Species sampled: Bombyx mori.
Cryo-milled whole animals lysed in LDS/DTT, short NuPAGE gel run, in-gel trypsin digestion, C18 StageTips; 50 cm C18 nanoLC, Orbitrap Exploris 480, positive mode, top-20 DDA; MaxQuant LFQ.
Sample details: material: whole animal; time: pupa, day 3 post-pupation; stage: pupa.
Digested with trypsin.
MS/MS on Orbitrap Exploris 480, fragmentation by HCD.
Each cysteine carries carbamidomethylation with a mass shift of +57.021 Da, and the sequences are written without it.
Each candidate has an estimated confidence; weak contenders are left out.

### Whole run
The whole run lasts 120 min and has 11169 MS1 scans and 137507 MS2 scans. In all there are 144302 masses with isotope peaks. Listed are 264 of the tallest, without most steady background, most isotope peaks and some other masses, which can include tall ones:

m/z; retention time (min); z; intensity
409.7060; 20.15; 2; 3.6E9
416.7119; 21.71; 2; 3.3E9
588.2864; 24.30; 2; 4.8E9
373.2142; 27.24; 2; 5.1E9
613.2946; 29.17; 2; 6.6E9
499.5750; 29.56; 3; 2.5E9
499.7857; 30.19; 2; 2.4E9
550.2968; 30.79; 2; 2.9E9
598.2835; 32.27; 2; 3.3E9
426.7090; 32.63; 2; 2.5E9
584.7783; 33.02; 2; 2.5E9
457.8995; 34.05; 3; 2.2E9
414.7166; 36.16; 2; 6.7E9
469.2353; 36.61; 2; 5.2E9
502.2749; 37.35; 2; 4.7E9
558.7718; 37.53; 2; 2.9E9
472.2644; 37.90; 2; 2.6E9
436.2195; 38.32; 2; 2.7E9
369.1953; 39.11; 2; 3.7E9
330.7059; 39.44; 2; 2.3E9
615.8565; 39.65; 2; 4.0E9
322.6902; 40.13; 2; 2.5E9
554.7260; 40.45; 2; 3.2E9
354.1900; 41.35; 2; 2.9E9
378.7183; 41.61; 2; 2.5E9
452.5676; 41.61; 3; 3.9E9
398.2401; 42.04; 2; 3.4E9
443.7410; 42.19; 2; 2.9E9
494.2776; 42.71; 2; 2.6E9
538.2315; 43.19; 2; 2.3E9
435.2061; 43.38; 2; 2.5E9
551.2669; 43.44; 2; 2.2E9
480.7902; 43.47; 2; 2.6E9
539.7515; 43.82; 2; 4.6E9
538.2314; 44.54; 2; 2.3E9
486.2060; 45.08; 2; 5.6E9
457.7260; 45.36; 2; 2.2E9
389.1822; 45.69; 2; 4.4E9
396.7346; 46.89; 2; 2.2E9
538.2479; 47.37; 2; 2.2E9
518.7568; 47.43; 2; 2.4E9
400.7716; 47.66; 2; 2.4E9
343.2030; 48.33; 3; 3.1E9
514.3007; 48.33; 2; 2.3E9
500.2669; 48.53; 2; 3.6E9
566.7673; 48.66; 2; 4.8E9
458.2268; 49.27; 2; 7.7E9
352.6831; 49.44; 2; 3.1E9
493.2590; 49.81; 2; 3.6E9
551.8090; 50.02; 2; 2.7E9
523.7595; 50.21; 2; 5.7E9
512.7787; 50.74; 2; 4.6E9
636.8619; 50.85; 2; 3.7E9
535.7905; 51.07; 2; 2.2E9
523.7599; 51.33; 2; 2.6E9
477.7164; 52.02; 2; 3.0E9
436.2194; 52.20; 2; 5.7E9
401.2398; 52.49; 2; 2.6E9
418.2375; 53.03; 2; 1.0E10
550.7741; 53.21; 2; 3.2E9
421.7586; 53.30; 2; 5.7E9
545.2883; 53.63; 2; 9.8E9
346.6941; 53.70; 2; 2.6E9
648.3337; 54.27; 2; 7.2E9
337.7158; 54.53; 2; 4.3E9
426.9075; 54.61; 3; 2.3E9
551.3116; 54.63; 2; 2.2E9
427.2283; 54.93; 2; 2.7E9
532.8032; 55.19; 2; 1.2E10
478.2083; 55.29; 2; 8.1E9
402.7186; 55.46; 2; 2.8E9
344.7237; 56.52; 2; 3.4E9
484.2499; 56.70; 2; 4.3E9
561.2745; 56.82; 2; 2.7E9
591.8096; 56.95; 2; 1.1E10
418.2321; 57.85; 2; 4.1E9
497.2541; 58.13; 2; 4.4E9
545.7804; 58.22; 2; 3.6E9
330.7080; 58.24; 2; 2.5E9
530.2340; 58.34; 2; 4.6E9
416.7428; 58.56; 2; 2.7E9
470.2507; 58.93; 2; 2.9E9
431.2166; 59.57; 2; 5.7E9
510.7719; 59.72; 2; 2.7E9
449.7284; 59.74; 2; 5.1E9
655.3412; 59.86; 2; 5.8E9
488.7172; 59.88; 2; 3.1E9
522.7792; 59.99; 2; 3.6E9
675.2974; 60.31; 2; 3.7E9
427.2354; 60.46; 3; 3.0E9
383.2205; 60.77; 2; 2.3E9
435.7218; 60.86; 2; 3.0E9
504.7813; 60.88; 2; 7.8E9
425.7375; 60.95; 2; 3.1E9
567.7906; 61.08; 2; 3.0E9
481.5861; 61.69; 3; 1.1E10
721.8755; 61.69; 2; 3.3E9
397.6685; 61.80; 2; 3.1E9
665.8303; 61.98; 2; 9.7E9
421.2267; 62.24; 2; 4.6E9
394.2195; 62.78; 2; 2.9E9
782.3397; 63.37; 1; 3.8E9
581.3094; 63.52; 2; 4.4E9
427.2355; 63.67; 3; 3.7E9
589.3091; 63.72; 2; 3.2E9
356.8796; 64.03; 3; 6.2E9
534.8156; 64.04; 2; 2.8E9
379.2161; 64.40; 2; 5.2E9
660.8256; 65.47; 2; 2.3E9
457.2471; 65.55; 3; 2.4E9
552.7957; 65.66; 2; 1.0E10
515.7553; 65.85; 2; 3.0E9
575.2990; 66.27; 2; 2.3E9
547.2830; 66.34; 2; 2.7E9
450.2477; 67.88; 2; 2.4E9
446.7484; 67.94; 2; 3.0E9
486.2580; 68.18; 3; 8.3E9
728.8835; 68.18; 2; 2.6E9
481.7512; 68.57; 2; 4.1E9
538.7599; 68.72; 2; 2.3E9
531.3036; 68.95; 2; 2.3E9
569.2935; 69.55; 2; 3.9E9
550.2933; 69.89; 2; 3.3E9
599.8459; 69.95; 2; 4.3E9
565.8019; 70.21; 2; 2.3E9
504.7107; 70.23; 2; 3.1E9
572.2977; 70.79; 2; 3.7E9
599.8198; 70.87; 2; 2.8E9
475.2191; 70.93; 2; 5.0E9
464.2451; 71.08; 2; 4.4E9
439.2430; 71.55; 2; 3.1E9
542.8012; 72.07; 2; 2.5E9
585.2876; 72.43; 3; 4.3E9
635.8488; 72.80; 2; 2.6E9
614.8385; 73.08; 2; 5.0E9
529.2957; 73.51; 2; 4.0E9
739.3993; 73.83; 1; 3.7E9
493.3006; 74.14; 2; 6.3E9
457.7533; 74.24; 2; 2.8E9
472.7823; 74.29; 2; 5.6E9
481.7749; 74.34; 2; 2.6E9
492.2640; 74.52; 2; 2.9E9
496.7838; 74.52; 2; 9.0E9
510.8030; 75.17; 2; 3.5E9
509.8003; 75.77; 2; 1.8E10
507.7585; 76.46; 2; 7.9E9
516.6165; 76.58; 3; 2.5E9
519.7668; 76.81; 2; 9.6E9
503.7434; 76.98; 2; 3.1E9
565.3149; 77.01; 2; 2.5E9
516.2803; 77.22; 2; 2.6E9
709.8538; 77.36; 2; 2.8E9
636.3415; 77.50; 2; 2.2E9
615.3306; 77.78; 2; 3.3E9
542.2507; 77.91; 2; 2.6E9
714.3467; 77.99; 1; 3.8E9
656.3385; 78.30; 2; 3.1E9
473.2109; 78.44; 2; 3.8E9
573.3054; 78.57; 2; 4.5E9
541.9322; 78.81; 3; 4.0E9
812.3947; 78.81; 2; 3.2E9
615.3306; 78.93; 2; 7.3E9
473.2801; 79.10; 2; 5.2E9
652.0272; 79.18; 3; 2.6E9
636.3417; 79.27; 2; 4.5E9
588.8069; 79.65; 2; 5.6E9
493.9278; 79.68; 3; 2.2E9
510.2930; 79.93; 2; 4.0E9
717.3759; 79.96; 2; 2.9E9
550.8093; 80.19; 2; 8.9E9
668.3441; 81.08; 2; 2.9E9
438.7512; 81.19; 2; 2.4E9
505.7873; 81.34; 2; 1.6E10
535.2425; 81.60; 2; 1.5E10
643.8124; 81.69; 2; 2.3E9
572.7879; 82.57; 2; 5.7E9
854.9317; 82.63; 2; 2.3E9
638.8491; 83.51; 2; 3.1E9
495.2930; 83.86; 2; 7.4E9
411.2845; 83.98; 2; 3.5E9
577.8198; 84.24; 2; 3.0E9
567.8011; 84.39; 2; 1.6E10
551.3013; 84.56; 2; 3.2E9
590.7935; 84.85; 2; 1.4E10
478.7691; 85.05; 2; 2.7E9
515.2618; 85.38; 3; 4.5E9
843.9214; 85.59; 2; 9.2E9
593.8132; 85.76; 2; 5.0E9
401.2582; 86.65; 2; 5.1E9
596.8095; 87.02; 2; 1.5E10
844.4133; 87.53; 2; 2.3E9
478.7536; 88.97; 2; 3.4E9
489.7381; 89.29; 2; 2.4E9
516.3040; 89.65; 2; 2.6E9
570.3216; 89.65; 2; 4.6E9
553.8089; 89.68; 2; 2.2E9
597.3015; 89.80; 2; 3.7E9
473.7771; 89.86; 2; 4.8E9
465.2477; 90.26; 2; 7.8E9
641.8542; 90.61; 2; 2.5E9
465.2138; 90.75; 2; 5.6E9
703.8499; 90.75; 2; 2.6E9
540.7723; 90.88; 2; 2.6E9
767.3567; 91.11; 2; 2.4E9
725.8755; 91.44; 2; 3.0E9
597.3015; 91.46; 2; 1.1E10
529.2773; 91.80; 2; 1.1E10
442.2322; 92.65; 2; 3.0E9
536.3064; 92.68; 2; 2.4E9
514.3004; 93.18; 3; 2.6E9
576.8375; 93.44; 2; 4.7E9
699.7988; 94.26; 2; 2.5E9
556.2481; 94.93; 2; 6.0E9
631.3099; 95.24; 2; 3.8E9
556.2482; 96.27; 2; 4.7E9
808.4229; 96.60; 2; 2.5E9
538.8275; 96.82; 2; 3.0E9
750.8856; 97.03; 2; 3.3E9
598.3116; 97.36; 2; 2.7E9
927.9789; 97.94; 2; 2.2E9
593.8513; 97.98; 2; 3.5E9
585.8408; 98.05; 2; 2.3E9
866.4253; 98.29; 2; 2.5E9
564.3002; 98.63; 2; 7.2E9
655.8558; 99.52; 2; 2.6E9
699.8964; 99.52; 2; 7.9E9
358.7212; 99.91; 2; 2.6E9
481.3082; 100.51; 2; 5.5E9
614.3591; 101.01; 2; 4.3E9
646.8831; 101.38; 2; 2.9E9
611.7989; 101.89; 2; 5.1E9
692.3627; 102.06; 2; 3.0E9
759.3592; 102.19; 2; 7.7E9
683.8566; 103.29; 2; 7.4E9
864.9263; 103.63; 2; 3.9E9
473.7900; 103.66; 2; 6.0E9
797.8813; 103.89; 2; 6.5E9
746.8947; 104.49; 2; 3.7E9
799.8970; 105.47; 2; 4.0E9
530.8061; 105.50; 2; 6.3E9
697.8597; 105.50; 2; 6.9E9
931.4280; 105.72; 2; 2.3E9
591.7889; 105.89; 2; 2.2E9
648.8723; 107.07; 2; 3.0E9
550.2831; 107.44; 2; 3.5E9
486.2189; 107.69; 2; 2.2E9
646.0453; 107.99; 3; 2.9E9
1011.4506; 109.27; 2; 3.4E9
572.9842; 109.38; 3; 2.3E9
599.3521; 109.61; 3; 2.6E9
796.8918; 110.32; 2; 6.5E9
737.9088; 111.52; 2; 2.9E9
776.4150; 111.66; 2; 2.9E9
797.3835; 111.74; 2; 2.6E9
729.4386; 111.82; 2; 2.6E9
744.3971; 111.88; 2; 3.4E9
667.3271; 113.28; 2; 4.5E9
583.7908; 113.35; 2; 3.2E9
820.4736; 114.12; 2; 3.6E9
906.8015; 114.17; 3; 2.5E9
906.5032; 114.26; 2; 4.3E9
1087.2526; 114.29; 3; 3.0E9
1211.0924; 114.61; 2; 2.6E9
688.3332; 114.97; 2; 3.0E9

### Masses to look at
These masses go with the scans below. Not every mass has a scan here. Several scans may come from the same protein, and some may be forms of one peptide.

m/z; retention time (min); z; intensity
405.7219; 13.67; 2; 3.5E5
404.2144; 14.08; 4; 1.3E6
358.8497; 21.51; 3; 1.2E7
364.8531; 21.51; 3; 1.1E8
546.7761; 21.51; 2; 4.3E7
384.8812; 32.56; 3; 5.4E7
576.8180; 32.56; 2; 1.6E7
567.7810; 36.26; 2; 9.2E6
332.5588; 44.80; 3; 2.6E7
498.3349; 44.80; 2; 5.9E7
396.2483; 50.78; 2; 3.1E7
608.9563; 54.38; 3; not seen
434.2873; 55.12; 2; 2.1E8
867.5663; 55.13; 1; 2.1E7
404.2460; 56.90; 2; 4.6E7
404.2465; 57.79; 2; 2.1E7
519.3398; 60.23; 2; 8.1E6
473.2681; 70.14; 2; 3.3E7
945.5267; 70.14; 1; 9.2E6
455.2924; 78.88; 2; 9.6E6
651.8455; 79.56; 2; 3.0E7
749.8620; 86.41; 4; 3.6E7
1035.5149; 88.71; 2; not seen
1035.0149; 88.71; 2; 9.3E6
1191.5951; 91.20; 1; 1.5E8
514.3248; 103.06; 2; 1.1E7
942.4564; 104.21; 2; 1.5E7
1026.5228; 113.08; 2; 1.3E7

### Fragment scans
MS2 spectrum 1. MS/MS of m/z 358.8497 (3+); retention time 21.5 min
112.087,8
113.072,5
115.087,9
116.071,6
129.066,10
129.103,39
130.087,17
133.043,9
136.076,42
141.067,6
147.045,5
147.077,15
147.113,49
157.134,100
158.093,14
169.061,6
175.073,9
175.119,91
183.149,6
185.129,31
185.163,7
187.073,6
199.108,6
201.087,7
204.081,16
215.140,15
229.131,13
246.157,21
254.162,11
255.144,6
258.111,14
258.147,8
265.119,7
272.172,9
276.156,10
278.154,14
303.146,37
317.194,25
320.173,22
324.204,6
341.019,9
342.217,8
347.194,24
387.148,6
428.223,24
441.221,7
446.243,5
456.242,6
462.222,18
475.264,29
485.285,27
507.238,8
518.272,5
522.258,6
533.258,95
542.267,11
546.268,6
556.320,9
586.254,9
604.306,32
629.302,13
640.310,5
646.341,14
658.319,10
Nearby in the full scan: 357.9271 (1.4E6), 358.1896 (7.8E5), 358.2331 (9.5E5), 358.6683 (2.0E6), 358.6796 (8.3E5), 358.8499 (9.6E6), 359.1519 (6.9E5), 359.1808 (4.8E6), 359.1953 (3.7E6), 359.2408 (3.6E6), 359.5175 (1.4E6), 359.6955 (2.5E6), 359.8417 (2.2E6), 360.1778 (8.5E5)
Peaks accounted for: 175.12 y1, 246.16 y2, 317.19 y3, 658.32 y6, 456.24 y8++, 320.17 b2, 546.27 b4, 629.30 b5, 158.09 y1-NH3, 229.13 y2-NH3, 428.22 y4-H2O, 640.31 y6-H2O, 303.15 b2-NH3, 518.27 a4, 112.09 Imm-R-NH3, 136.08 Imm-Y
Ranked matches:
* YRPET(-18.01)EAAR - medium, 70%
* YRPETE(-18.01)AAR - very low, 15%
Source protein: 60S ribosomal protein L7a (RpL7A, Q5UAT3)

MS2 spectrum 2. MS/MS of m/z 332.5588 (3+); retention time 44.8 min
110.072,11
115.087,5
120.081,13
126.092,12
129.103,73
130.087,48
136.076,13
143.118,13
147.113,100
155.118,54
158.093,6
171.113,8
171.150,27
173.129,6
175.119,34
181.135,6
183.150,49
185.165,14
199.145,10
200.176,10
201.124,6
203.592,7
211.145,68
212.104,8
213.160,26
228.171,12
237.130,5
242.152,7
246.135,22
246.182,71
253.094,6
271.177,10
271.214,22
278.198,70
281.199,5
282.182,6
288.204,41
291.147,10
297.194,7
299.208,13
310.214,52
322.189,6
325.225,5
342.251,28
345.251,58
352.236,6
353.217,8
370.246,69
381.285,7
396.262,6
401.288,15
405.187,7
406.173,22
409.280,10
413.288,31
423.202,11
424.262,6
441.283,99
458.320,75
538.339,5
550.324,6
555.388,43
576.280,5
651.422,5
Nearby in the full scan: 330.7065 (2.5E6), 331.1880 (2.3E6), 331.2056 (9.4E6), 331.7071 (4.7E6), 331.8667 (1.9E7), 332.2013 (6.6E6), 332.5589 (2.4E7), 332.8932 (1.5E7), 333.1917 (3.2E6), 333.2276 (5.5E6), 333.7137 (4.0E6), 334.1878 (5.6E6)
Peaks accounted for: 147.11 y1, 246.18 y2, 345.25 y3, 173.13 y3++, 555.39 y5, 278.20 y5++, 228.17 b2, 299.21 b3, 370.25 b4, 441.28 b5, 538.34 b6, 651.42 b7, 129.10 y1-H2O, 130.09 y1-NH3, 211.15 b2-NH3, 281.20 b3-H2O, 282.18 b3-NH3, 352.24 b4-H2O, 353.22 b4-NH3, 200.18 a2, 271.21 a3, 342.25 a4, 413.29 a5, 143.12 int(VA-CO), 171.11 int(VA), 171.15 int(VV-CO), 185.17 int(LV-CO), 199.15 int(VV), 213.16 int(LV), 242.15 int(VAA), 310.21 int(PLV), 409.28 int(PLVV)
Ranked matches:
* KVAAAPLVVK - high, 99%
Source protein: 60S ribosomal protein L7a (RpL7A, Q5UAT3)

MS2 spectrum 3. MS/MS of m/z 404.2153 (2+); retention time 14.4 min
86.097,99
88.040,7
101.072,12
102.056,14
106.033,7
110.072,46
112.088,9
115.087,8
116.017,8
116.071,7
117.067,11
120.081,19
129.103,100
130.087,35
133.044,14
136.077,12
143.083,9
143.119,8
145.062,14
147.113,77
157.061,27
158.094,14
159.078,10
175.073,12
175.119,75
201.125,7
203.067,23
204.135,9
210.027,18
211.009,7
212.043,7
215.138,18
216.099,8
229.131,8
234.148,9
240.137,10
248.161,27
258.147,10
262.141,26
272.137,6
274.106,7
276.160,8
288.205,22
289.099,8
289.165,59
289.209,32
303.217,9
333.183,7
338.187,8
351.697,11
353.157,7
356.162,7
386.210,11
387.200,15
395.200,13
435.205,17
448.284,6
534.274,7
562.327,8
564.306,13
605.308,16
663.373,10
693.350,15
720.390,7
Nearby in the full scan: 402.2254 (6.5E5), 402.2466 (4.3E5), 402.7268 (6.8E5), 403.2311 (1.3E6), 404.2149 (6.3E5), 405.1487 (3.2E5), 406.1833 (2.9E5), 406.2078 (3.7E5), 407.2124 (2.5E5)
Peaks accounted for: 147.11 y1, 248.16 y2, 448.28 y4, 562.33 y5, 663.37 y6, 720.39 y7, 145.06 b2, 129.10 y1-H2O, 130.09 y1-NH3, 351.70 y7-H2O++, 117.07 a2
Ranked matches:
* SGTNTVTK - fairly high, 95%
Source protein: 60S ribosomal protein L7a (RpL7A, Q5UAT3)

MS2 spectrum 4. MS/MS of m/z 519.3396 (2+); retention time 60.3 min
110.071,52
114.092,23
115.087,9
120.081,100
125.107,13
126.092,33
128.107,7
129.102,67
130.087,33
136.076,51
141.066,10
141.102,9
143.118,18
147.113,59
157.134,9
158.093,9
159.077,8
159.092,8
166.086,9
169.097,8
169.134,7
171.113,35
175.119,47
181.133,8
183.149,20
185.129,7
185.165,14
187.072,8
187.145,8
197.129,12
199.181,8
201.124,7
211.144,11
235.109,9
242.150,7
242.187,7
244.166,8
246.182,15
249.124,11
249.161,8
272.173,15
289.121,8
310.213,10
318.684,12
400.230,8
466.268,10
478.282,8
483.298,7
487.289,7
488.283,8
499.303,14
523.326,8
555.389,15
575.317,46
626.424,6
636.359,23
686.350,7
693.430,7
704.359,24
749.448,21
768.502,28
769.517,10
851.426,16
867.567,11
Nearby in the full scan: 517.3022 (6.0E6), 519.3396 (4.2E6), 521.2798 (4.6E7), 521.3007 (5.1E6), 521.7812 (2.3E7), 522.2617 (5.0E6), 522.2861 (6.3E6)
Relative to scan 2, the neutral mass is about 42.01 Da heavier. Shared peaks include scan 2's y1, y2 and y5. Shifted by that mass: scan 2's b5 to 483.30, b7 to 693.43.
Peaks accounted for: 147.11 y1, 246.18 y2, 555.39 y5, 626.42 y6, 768.50 y8, 867.57 y9, 171.11 b1, 483.30 b5, 242.15 b5++, 693.43 b7, 129.10 y1-H2O, 130.09 y1-NH3, 466.27 b5-NH3, 143.12 a1, 242.19 a2, 310.21 int(PLV)
Ranked matches:
* (+42.01)-KVAAAPLVVK - fairly high, 85%
Source protein: 60S ribosomal protein L7a (RpL7A, Q5UAT3)

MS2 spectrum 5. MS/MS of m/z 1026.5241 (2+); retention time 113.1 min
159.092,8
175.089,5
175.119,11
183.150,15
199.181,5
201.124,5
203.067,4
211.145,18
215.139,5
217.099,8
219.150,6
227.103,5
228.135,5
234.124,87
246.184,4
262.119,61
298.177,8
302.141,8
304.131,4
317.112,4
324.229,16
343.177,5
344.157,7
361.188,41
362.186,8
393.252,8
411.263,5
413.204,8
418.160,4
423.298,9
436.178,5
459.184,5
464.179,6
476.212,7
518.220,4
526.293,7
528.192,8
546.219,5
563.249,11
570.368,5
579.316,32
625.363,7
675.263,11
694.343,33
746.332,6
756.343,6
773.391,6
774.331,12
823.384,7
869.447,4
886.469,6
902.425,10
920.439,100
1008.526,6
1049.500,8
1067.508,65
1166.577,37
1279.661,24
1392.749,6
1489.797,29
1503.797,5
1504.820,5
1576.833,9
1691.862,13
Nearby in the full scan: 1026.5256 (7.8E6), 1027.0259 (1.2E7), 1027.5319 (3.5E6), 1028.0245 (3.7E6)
Peaks accounted for: 246.18 y2, 393.25 y3, 579.32 y5, 694.34 y6, 823.38 y7, 920.44 y8, 1067.51 y9, 1166.58 y10, 1279.66 y11, 1392.75 y12, 1489.80 y13, 1576.83 y14, 1691.86 y15, 262.12 b2, 361.19 b3, 476.21 b4, 563.25 b5, 773.39 b7, 886.47 b8, 902.43 y8-H2O, 1049.50 y9-H2O, 343.18 b3-H2O, 546.22 b5-NH3, 869.45 b8-NH3, 234.12 a2, 183.15 int(PI-CO), 203.07 int(DS), 211.15 int(PI), 227.10 int(PE), 298.18 int(SPI), 324.23 int(PII), 411.26 int(SPII), 413.20 int(DSPI), 423.30 int(PIIV), 528.19 int(PEN(+0.98)GE), 570.37 int(PIIVF), 675.26 int(PEN(+0.98)GEF)
Ranked matches:
* NFVDSPIIVFPEN(+0.98)GEFVK - high, 99%
Source protein: Glucosylceramidase (A0A8R2AQU9)

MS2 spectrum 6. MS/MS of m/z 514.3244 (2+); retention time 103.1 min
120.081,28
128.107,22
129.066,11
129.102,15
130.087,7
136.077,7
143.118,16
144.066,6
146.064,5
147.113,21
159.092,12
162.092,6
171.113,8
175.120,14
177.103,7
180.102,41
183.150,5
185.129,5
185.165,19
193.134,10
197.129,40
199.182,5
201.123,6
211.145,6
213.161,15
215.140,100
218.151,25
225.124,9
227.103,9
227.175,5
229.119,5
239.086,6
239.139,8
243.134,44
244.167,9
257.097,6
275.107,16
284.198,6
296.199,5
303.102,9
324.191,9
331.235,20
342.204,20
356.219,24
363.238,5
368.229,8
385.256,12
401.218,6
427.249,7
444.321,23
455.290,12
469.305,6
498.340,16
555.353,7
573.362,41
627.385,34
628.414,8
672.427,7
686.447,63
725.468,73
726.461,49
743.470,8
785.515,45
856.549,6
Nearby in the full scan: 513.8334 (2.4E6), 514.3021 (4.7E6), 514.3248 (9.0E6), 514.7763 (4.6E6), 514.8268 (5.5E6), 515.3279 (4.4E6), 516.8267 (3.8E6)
Peaks accounted for: 147.11 y1, 218.15 y2, 331.24 y3, 444.32 y4, 573.36 y5, 686.45 y6, 785.52 y7, 243.13 b2, 342.20 b3, 455.29 b4, 129.10 y1-H2O, 130.09 y1-NH3, 201.12 y2-NH3, 555.35 y5-H2O, 225.12 b2-H2O, 324.19 b3-H2O, 215.14 a2, 185.13 int(LA), 185.17 int(IV-CO), 199.18 int(LL-CO), 213.16 int(IV), 227.18 int(LL), 356.22 int(LEL), 469.31 int(LELL)
Ranked matches:
* EIVLELLAK - high, 99%
Source protein: Glucosylceramidase (A0A8R2AQU9)

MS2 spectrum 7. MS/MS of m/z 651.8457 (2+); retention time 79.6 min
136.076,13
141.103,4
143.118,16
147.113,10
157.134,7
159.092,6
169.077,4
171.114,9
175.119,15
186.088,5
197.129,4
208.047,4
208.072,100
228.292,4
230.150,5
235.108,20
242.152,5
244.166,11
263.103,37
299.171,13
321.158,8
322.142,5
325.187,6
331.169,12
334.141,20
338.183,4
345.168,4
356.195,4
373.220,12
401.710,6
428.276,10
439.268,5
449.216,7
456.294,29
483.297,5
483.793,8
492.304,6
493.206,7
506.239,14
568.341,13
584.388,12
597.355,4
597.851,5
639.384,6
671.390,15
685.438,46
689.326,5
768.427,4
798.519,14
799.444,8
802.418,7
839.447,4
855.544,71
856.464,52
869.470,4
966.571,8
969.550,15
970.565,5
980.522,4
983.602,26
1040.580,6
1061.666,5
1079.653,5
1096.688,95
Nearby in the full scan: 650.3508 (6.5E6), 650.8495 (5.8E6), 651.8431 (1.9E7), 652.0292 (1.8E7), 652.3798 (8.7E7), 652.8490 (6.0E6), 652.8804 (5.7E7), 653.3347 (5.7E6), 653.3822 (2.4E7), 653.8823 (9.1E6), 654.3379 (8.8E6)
Peaks accounted for: 175.12 y1, 373.22 y3, 671.39 y6, 799.44 y7, 856.46 y8, 969.55 y9, 1040.58 y10, 263.10 b2, 334.14 b3, 689.33 b7, 802.42 b8, 356.20 y3-NH3, 839.45 y8-NH3, 235.11 a2, 242.15 int(AIG), 299.17 int(IGQ)
Ranked matches:
* N(+0.98)FAIGQGIQPTR - high, 98%
Source protein: 60S ribosomal protein L7a (RpL7A, Q5UAT3)

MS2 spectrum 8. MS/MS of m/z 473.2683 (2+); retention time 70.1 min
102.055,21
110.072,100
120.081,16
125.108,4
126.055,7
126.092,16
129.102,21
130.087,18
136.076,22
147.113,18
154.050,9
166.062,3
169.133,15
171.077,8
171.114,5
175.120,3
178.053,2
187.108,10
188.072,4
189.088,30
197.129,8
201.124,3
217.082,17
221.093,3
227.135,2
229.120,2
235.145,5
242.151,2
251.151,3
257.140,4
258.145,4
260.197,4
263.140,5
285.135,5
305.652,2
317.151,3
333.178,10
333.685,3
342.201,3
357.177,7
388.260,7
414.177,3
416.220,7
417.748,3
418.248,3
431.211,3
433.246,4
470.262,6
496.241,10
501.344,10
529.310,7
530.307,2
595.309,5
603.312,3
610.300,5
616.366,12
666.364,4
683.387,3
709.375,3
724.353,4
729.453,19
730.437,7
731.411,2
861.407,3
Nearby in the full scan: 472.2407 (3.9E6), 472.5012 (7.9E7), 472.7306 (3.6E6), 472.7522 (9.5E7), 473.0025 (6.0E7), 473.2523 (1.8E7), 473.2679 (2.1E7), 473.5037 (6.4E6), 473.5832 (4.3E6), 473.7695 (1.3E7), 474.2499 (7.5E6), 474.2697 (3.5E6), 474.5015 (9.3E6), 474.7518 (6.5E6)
Peaks accounted for: 147.11 y1, 260.20 y2, 388.26 y4, 501.34 y5, 616.37 y6, 729.45 y7, 217.08 b2, 129.10 y1-H2O, 130.09 y1-NH3, 189.09 a2, 242.15 int(LGA), 342.20 int(LDL), 357.18 int(DLGA), 102.06 Imm-E
Ranked matches:
* SELDLGAIK - high, 99%
Source protein: Annexin (778459, A0A8R2CA47)

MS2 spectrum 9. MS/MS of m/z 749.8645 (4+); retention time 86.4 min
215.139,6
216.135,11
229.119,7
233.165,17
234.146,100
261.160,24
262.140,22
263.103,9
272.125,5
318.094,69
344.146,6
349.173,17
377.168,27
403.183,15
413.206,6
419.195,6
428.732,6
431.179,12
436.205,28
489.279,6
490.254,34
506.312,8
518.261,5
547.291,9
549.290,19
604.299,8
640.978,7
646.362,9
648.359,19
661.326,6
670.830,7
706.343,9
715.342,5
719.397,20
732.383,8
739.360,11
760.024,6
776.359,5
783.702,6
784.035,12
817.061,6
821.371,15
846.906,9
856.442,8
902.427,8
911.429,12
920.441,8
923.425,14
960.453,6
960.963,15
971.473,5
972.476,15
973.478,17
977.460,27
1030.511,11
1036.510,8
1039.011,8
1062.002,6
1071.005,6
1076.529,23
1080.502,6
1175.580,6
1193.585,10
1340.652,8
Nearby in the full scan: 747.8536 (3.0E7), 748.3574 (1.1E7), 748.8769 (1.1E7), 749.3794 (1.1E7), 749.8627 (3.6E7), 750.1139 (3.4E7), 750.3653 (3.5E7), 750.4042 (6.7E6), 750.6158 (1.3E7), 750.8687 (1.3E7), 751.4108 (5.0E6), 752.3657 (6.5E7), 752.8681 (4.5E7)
Peaks accounted for: no assignments
Ranked matches: unidentified

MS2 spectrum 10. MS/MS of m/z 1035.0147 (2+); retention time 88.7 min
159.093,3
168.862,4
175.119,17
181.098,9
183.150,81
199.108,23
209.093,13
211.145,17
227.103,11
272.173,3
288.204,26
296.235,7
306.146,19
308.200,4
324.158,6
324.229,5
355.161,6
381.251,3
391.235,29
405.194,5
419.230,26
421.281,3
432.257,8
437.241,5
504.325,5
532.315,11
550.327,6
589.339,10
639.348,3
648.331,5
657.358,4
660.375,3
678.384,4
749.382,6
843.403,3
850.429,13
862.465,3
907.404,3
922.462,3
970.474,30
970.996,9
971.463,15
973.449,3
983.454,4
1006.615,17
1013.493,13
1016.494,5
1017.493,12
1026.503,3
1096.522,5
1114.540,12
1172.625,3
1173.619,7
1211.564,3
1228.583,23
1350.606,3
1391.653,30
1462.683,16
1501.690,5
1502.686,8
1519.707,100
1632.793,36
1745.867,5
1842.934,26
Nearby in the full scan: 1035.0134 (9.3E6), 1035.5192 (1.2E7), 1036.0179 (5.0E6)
Peaks accounted for: 175.12 y1, 288.20 y2, 432.26 y4, 648.33 y6, 749.38 y7, 850.43 y8, 1013.49 y9, 1114.54 y10, 1228.58 y11, 1391.65 y12, 1462.68 y13, 1519.71 y14, 1632.79 y15, 1745.87 y16, 1842.93 y17, 227.10 b2, 324.16 b3, 437.24 b4, 550.33 b5, 678.38 b7, 1096.52 y10-H2O, 1211.56 y11-NH3, 1501.69 y14-H2O, 1502.69 y14-NH3, 209.09 b2-H2O, 306.15 b3-H2O, 419.23 b4-H2O, 532.32 b5-H2O, 589.34 b6-H2O, 660.38 b7-H2O, 199.11 a2, 1026.50 precursor-NH3++, 183.15 int(PI-CO), 211.15 int(PI), 308.20 int(PPI), 324.23 int(PII), 381.25 int(PIIG), 421.28 int(PPII)
Ranked matches:
* EPPIIGAYNTYTTSESGLR - high, 99%
Source protein: Glucosylceramidase (A0A8R2AQU9)

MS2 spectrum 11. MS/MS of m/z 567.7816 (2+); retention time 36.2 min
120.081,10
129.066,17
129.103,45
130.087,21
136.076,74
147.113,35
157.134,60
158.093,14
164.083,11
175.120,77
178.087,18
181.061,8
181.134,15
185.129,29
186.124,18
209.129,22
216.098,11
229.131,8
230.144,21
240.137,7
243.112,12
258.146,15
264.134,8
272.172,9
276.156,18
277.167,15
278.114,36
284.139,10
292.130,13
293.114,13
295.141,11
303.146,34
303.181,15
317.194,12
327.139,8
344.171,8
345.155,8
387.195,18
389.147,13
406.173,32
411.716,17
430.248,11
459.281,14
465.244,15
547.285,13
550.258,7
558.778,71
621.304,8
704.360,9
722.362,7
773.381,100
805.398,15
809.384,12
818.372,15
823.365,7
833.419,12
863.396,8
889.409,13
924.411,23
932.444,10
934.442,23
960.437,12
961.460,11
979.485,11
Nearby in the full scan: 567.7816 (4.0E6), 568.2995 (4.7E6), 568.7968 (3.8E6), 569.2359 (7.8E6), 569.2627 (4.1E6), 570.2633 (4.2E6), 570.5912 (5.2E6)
Peaks accounted for: 175.12 y1, 317.19 y3, 547.29 y5, 773.38 y7, 387.20 y7++, 465.24 y8++, 818.37 b6, 889.41 b7, 960.44 b8, 158.09 y1-NH3, 229.13 y2-NH3, 344.17 b2-H2O, 345.16 b2-NH3, 178.09 a1, 932.44 a8, 558.78 precursor-H2O++, 136.08 Imm-Y
Ranked matches:
* (+42.01)-YRPETEAAR - medium, 80%
Source protein: 60S ribosomal protein L7a (RpL7A, Q5UAT3), if the peptide is right

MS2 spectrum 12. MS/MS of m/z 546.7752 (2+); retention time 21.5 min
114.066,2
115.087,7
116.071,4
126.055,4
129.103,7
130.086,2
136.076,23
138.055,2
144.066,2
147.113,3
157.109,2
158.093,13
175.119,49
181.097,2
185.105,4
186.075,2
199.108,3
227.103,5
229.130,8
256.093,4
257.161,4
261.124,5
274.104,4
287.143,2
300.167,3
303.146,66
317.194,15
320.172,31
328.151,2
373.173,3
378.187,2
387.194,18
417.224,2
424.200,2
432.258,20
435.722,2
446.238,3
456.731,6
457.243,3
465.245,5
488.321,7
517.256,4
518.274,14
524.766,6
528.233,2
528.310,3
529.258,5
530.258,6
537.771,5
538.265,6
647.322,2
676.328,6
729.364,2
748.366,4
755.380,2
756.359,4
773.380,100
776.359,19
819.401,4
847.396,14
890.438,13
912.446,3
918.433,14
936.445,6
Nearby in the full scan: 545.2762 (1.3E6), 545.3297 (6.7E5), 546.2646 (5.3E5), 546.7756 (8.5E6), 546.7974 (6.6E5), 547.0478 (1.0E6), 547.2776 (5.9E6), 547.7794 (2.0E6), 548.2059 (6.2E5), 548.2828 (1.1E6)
Peaks accounted for: 175.12 y1, 317.19 y3, 446.24 y4, 676.33 y6, 773.38 y7, 387.19 y7++, 465.25 y8++, 320.17 b2, 417.22 b3, 647.32 b5, 776.36 b6, 847.40 b7, 424.20 b7++, 918.43 b8, 157.11 y1-H2O, 158.09 y1-NH3, 229.13 y2-NH3, 300.17 y3-NH3, 530.26 y5-NH3, 756.36 y7-NH3, 378.19 y7-H2O++, 456.73 y8-NH3++, 303.15 b2-NH3, 748.37 a6, 819.40 a7, 890.44 a8, 537.77 precursor-H2O++, 538.27 precursor-NH3++, 199.11 int(PE-CO), 227.10 int(PE), 328.15 int(PET), 373.17 int(TEAA), 528.23 int(PETEA), 136.08 Imm-Y
Ranked matches:
* YRPETEAAR - high, 99%
Source protein: 60S ribosomal protein L7a (RpL7A, Q5UAT3)

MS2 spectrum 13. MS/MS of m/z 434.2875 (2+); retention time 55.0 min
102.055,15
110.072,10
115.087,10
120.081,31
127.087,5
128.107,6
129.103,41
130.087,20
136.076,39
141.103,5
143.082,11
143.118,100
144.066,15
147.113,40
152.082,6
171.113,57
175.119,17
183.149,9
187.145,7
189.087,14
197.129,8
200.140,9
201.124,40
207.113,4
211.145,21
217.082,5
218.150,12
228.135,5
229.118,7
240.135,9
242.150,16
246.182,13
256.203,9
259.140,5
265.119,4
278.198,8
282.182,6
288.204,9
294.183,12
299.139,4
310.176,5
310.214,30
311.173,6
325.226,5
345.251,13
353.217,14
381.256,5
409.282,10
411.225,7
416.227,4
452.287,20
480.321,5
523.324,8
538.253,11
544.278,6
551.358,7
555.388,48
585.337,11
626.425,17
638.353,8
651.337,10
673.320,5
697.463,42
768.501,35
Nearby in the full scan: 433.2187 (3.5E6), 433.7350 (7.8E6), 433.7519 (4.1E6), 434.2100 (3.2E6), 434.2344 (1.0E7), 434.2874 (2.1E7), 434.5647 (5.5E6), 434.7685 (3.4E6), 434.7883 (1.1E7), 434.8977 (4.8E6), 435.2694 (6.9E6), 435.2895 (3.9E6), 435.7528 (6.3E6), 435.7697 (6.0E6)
Against scan 2, this peptide measures about 128.09 Da lighter. Shared peaks include scan 2's y1, y2, y3, y5 and y5++. Moved by the same mass: that scan's b3 to 171.11 (b2 here), b4 to 242.15 (b3 here), b7 to 523.32 (b6 here).
Peaks accounted for: 147.11 y1, 246.18 y2, 345.25 y3, 555.39 y5, 278.20 y5++, 626.43 y6, 697.46 y7, 768.50 y8, 171.11 b2, 242.15 b3, 523.32 b6, 129.10 y1-H2O, 130.09 y1-NH3, 143.12 a2, 115.09 int(AA-CO), 143.08 int(AA), 183.15 int(PL-CO), 211.15 int(PL), 240.14 int(AAP), 282.18 int(APL), 310.21 int(PLV), 311.17 int(AAAP), 353.22 int(AAPL), 409.28 int(PLVV)
Ranked matches:
* VAAAPLVVK - high, 99%
Source protein: 60S ribosomal protein L7a (RpL7A, Q5UAT3)

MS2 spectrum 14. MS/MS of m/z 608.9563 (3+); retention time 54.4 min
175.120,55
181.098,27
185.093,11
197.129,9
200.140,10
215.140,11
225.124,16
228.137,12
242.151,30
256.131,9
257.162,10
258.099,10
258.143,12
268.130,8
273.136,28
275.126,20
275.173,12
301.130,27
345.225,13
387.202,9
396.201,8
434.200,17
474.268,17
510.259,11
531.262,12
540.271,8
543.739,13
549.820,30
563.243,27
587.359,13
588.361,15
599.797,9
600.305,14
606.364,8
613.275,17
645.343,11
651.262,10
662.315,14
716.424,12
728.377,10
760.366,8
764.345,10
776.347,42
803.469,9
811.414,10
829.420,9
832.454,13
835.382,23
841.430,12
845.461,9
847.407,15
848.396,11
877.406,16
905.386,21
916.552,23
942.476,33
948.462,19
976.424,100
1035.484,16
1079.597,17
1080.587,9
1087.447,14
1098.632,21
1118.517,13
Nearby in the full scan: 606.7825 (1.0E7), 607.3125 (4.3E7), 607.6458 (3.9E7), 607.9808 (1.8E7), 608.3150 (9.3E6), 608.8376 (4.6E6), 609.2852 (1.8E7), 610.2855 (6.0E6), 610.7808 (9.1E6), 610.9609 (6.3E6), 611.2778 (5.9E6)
Peaks accounted for: 175.12 y1, 434.20 y4, 563.24 y5, 662.32 y6, 776.35 y7, 877.41 y8, 531.26 y10++, 651.26 b5, 764.35 b6, 835.38 b7, 948.46 b8
Ranked matches:
* KTCTCLALTNVESGDR - high, 99%
Source protein: 60S ribosomal protein L7a (RpL7A, Q5UAT3)

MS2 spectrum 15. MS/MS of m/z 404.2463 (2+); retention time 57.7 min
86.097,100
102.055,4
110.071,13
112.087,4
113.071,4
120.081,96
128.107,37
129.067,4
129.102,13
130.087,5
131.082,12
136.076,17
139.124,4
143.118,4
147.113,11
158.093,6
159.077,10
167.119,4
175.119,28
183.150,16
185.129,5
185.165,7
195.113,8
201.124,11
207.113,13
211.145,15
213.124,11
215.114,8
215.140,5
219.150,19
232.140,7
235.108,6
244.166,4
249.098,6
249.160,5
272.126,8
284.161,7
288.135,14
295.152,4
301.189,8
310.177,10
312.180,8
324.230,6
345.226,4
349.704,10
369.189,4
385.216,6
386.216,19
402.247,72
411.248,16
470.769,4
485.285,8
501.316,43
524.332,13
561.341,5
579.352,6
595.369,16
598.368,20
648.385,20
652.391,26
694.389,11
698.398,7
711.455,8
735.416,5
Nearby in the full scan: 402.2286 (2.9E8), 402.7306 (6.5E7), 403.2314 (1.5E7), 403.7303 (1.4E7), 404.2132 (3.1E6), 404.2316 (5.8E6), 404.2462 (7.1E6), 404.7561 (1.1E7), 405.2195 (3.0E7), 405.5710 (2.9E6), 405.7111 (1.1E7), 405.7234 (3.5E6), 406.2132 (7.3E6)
Peaks accounted for: 175.12 y1, 312.18 y2, 411.25 y3, 524.33 y4, 595.37 y5, 652.39 y6, 213.12 b2, 284.16 b3, 158.09 y1-NH3, 295.15 y2-NH3, 195.11 b2-H2O, 128.11 a1, 185.13 a2, 86.10 Imm-L/I, 110.07 Imm-H, 112.09 Imm-R-NH3
Ranked matches:
* (+42.01)-LGALVHR - fairly high, 85%
Source protein: 60S ribosomal protein L7a (RpL7A, Q5UAT3)

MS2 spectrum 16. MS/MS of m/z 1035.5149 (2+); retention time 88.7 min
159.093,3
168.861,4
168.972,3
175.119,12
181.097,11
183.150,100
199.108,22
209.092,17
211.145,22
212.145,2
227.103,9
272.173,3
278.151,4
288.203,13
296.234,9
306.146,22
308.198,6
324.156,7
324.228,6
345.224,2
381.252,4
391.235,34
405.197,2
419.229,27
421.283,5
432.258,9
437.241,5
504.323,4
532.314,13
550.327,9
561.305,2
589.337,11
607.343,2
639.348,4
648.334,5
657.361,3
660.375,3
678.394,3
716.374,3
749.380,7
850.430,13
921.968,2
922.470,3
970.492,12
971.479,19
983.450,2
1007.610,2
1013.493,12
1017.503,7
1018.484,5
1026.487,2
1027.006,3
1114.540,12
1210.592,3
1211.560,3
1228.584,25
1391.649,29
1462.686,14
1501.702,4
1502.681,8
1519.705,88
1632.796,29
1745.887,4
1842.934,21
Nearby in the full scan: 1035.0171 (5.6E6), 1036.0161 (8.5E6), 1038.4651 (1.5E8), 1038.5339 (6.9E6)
Peaks accounted for: 175.12 y1, 288.20 y2, 345.22 y3, 432.26 y4, 561.31 y5, 648.33 y6, 749.38 y7, 850.43 y8, 1013.49 y9, 1114.54 y10, 1228.58 y11, 1391.65 y12, 1462.69 y13, 1519.71 y14, 1632.80 y15, 1745.89 y16, 1842.93 y17, 921.97 y17++, 970.49 y18++, 227.10 b2, 324.16 b3, 437.24 b4, 550.33 b5, 607.34 b6, 1211.56 y11-NH3, 1501.70 y14-H2O, 1502.68 y14-NH3, 209.09 b2-H2O, 306.15 b3-H2O, 419.23 b4-H2O, 532.31 b5-H2O, 589.34 b6-H2O, 660.38 b7-H2O, 199.11 a2, 183.15 int(PI-CO), 211.15 int(PI), 308.20 int(PPI), 324.23 int(PII), 381.25 int(PIIG), 421.28 int(PPII), 212.15 int(PI) iso1, 922.47 y17++ iso1
Ranked matches:
* EPPIIGAYNTYTTSESGLR selected as M+1 - high, 99%
Source protein: Glucosylceramidase (A0A8R2AQU9)

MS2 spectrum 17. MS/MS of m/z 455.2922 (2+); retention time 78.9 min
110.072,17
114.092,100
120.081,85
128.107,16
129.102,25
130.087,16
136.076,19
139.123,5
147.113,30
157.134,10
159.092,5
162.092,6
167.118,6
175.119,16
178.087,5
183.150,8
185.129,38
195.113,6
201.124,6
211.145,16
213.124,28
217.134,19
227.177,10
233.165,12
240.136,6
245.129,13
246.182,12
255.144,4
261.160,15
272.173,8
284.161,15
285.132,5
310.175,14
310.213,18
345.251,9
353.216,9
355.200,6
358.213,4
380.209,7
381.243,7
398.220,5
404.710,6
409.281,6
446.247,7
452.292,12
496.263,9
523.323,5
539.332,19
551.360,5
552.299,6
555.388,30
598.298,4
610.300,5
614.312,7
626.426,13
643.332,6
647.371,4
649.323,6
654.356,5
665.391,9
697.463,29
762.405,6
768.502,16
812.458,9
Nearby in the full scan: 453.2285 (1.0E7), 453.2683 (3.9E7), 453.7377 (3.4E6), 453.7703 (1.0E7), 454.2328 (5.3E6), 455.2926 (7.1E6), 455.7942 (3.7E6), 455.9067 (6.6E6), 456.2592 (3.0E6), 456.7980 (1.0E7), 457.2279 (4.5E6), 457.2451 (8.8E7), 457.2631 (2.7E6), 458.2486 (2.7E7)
Relative to scan 13, this peptide measures about 42.01 Da heavier. The peaks in common include scan 13's y1, y2, y3, y5, y6, y7 and y8. Shifted by that mass: that scan's b2 to 213.12, b3 to 284.16.
Peaks accounted for: 147.11 y1, 246.18 y2, 345.25 y3, 555.39 y5, 626.43 y6, 697.46 y7, 768.50 y8, 213.12 b2, 284.16 b3, 355.20 b4, 129.10 y1-H2O, 130.09 y1-NH3, 195.11 b2-H2O, 114.09 a1, 185.13 a2, 240.14 int(AAP), 310.21 int(PLV), 409.28 int(PLVV)
Ranked matches:
* (+42.01)-VAAAPLVVK - fairly high, 85%
Source protein: 60S ribosomal protein L7a (RpL7A, Q5UAT3)

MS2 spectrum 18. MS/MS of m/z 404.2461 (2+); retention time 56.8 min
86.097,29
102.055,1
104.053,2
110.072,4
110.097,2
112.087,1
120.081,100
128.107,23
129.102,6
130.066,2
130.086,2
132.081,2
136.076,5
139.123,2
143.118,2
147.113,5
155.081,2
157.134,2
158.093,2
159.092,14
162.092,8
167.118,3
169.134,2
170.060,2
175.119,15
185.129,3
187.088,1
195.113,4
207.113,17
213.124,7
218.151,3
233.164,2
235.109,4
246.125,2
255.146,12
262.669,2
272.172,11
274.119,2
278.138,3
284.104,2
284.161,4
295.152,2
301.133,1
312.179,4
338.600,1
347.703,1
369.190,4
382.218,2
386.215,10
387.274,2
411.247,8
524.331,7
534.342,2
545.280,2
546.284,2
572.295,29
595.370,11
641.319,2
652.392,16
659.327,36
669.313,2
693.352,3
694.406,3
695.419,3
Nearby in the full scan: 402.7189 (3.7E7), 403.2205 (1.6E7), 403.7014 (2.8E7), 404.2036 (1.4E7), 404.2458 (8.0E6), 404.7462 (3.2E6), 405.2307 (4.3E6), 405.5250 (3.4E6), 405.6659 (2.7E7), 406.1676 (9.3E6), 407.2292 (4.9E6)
The same precursor as scan 15. The peaks in common include that scan's b2, b3, y1, y2, y3, y4, y5 and y6.
Peaks accounted for: 175.12 y1, 312.18 y2, 411.25 y3, 524.33 y4, 262.67 y4++, 595.37 y5, 652.39 y6, 213.12 b2, 284.16 b3, 158.09 y1-NH3, 295.15 y2-NH3, 195.11 b2-H2O, 128.11 a1, 185.13 a2, 86.10 Imm-L/I, 110.07 Imm-H, 112.09 Imm-R-NH3
Ranked matches:
* (+42.01)-LGALVHR - fairly high, 85%
Source protein: 60S ribosomal protein L7a (RpL7A, Q5UAT3)

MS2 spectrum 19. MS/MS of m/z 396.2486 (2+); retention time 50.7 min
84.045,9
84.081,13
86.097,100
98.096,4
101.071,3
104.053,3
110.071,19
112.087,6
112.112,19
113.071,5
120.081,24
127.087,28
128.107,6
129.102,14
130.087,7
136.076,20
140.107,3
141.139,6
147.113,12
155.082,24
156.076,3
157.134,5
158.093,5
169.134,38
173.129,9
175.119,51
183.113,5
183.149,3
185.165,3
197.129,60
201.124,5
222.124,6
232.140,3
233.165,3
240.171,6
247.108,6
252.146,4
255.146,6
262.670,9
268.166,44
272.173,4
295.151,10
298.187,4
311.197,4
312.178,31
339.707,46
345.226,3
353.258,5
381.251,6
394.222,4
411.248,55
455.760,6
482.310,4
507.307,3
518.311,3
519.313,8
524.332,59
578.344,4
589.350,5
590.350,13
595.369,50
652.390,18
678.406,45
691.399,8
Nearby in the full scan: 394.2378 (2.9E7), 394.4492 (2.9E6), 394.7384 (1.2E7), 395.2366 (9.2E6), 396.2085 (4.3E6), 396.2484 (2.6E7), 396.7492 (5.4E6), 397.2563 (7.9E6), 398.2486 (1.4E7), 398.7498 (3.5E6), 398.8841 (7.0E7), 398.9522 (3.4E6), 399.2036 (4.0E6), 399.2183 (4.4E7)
Relative to scan 18, the neutral mass is about 16.00 Da lighter. Shared peaks include scan 18's y1, y2, y3, y4, y4++, y5 and y6. Shifted by that mass: scan 18's b2 to 197.13, b3 to 268.17.
Peaks accounted for: 175.12 y1, 312.18 y2, 411.25 y3, 524.33 y4, 262.67 y4++, 595.37 y5, 298.19 y5++, 652.39 y6, 140.11 b1, 197.13 b2, 268.17 b3, 381.25 b4, 158.09 y1-NH3, 295.15 y2-NH3, 394.22 y3-NH3, 507.31 y4-NH3, 578.34 y5-NH3, 112.11 a1, 169.13 a2, 240.17 a3, 353.26 a4, 86.10 Imm-L/I, 110.07 Imm-H, 112.09 Imm-R-NH3
Ranked matches:
* (+26.02)-LGALVHR - medium, 65%
Source protein: 60S ribosomal protein L7a (RpL7A, Q5UAT3), if the peptide is right

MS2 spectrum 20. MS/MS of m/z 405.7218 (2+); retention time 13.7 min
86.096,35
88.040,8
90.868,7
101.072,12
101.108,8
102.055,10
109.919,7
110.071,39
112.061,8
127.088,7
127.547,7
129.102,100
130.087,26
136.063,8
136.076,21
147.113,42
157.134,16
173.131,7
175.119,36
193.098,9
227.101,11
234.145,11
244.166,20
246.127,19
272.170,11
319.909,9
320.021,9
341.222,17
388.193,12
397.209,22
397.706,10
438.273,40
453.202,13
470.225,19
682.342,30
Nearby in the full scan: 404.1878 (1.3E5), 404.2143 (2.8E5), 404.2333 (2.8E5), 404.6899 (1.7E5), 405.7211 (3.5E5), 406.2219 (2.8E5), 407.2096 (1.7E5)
Peaks accounted for: 147.11 y1, 244.17 y2, 341.22 y3, 438.27 y4, 682.34 y6, 470.23 b4, 129.10 y1-H2O, 130.09 y1-NH3, 227.10 b2-NH3, 453.20 b4-NH3, 101.11 a1, 397.21 precursor-NH3++, 88.04 Imm-D, 102.06 Imm-E
Ranked matches:
* KDEPPPK - fairly high, 90%
Source protein: 60S ribosomal protein L7a (RpL7A, Q5UAT3)

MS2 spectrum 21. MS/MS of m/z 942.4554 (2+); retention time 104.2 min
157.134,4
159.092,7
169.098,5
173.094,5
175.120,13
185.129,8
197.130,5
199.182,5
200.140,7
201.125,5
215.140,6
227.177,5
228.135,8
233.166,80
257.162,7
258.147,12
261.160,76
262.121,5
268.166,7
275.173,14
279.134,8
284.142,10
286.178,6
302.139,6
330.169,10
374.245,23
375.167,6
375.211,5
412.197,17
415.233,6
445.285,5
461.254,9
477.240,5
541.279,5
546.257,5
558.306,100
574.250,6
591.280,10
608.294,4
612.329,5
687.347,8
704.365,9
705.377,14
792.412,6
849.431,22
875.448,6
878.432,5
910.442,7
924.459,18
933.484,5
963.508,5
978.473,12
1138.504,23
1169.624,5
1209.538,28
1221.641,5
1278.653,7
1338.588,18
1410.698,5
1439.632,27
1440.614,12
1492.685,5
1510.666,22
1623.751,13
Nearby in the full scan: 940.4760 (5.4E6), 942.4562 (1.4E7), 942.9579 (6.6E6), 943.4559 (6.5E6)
Peaks accounted for: 275.17 y2, 461.25 y3, 558.31 y4, 705.38 y5, 792.41 y6, 849.43 y7, 978.47 y8, 1138.50 y9, 1209.54 y10, 1338.59 y11, 1439.63 y12, 1510.67 y13, 1623.75 y14, 261.16 b2, 374.25 b3, 445.29 b4, 257.16 y2-H2O, 258.15 y2-NH3, 541.28 y4-NH3, 233.17 a2, 157.13 int(LA-CO), 173.09 int(AT), 185.13 int(LA), 199.18 int(IL-CO), 227.18 int(IL), 268.17 int(LAT-H2O), 284.14 int(PW), 286.18 int(LAT), 412.20 int(PWQ), 159.09 Imm-W
Ranked matches:
* FILATEACEGSFPWQK - high, 99%
Source protein: Glucosylceramidase (A0A8R2AQU9)

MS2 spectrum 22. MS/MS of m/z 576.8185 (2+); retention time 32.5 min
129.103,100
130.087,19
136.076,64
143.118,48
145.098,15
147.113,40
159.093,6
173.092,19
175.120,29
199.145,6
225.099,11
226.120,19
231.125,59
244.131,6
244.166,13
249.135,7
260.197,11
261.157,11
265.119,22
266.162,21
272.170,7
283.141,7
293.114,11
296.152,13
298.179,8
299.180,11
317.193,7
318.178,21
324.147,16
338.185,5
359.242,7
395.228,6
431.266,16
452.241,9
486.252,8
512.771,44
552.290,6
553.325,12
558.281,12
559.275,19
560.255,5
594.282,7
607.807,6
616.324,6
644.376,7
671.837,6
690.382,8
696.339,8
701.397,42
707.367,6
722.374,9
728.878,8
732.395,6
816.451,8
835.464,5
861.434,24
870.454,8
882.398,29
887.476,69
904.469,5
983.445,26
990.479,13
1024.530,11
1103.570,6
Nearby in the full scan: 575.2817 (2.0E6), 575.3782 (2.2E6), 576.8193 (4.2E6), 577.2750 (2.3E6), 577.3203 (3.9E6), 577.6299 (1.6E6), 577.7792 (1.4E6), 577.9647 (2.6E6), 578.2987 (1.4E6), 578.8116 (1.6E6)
Peaks accounted for: 147.11 y1, 261.16 y2, 318.18 y3, 431.27 y4, 644.38 y7, 701.40 y8, 887.48 y9, 1024.53 y10, 512.77 y10++, 266.16 b2, 452.24 b3, 722.37 b7, 835.46 b8, 129.10 y1-H2O, 130.09 y1-NH3, 244.13 y2-NH3, 870.45 y9-NH3, 249.14 b2-NH3, 159.09 Imm-W
Ranked matches:
* KHWGGGVLGNK - high, 99%
Source protein: 60S ribosomal protein L7a (RpL7A, Q5UAT3)

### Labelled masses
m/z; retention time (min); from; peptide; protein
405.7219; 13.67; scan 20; KDEPPPK; RpL7A
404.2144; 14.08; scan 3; SGTNTVTK; RpL7A
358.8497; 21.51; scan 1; YRPET(-18.01)EAAR (site uncertain); RpL7A
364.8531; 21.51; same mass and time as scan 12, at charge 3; YRPETEAAR; RpL7A
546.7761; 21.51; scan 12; YRPETEAAR; RpL7A
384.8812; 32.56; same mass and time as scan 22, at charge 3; KHWGGGVLGNK; RpL7A
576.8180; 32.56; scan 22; KHWGGGVLGNK; RpL7A
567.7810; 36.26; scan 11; (+42.01)-YRPETEAAR (uncertain); RpL7A, if the peptide is right
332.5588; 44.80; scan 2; KVAAAPLVVK; RpL7A
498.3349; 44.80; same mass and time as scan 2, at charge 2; KVAAAPLVVK; RpL7A
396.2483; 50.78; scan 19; (+26.02)-LGALVHR (uncertain); RpL7A, if the peptide is right
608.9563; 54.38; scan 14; KTCTCLALTNVESGDR; RpL7A
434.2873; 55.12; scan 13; VAAAPLVVK; RpL7A
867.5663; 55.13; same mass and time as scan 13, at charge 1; VAAAPLVVK; RpL7A
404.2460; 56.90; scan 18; (+42.01)-LGALVHR; RpL7A
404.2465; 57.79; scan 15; (+42.01)-LGALVHR; RpL7A
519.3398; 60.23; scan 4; (+42.01)-KVAAAPLVVK; RpL7A
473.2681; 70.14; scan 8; SELDLGAIK; Annexin (A0A8R2CA47)
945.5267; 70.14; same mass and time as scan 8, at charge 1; SELDLGAIK; Annexin (A0A8R2CA47)
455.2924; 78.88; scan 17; (+42.01)-VAAAPLVVK; RpL7A
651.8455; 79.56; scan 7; N(+0.98)FAIGQGIQPTR; RpL7A
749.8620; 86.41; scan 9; unknown; -
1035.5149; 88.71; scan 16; EPPIIGAYNTYTTSESGLR selected as M+1; Glucosylceramidase (A0A8R2AQU9)
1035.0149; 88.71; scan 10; EPPIIGAYNTYTTSESGLR; Glucosylceramidase (A0A8R2AQU9)
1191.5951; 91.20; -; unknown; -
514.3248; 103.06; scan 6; EIVLELLAK; Glucosylceramidase (A0A8R2AQU9)
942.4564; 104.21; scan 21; FILATEACEGSFPWQK; Glucosylceramidase (A0A8R2AQU9)
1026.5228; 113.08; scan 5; NFVDSPIIVFPEN(+0.98)GEFVK; Glucosylceramidase (A0A8R2AQU9)

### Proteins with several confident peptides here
- Scans 1, 2, 3, 4, 7, 12, 13, 14, 15, 17, 18, 20 and 22: 9 peptides of 60S ribosomal protein L7a (RpL7A, Q5UAT3). These scans cover residues 13-22, 40-51, 104-112, 127-133, 140-147, 192-214 and 237-247 of its 268 residues. Scans 11 and 19 may belong here too.
- Scans 5, 6, 10, 16 and 21: 4 peptides of Glucosylceramidase (A0A8R2AQU9). These scans cover residues 48-66, 352-367, 414-431 and 498-506 of its 517 residues.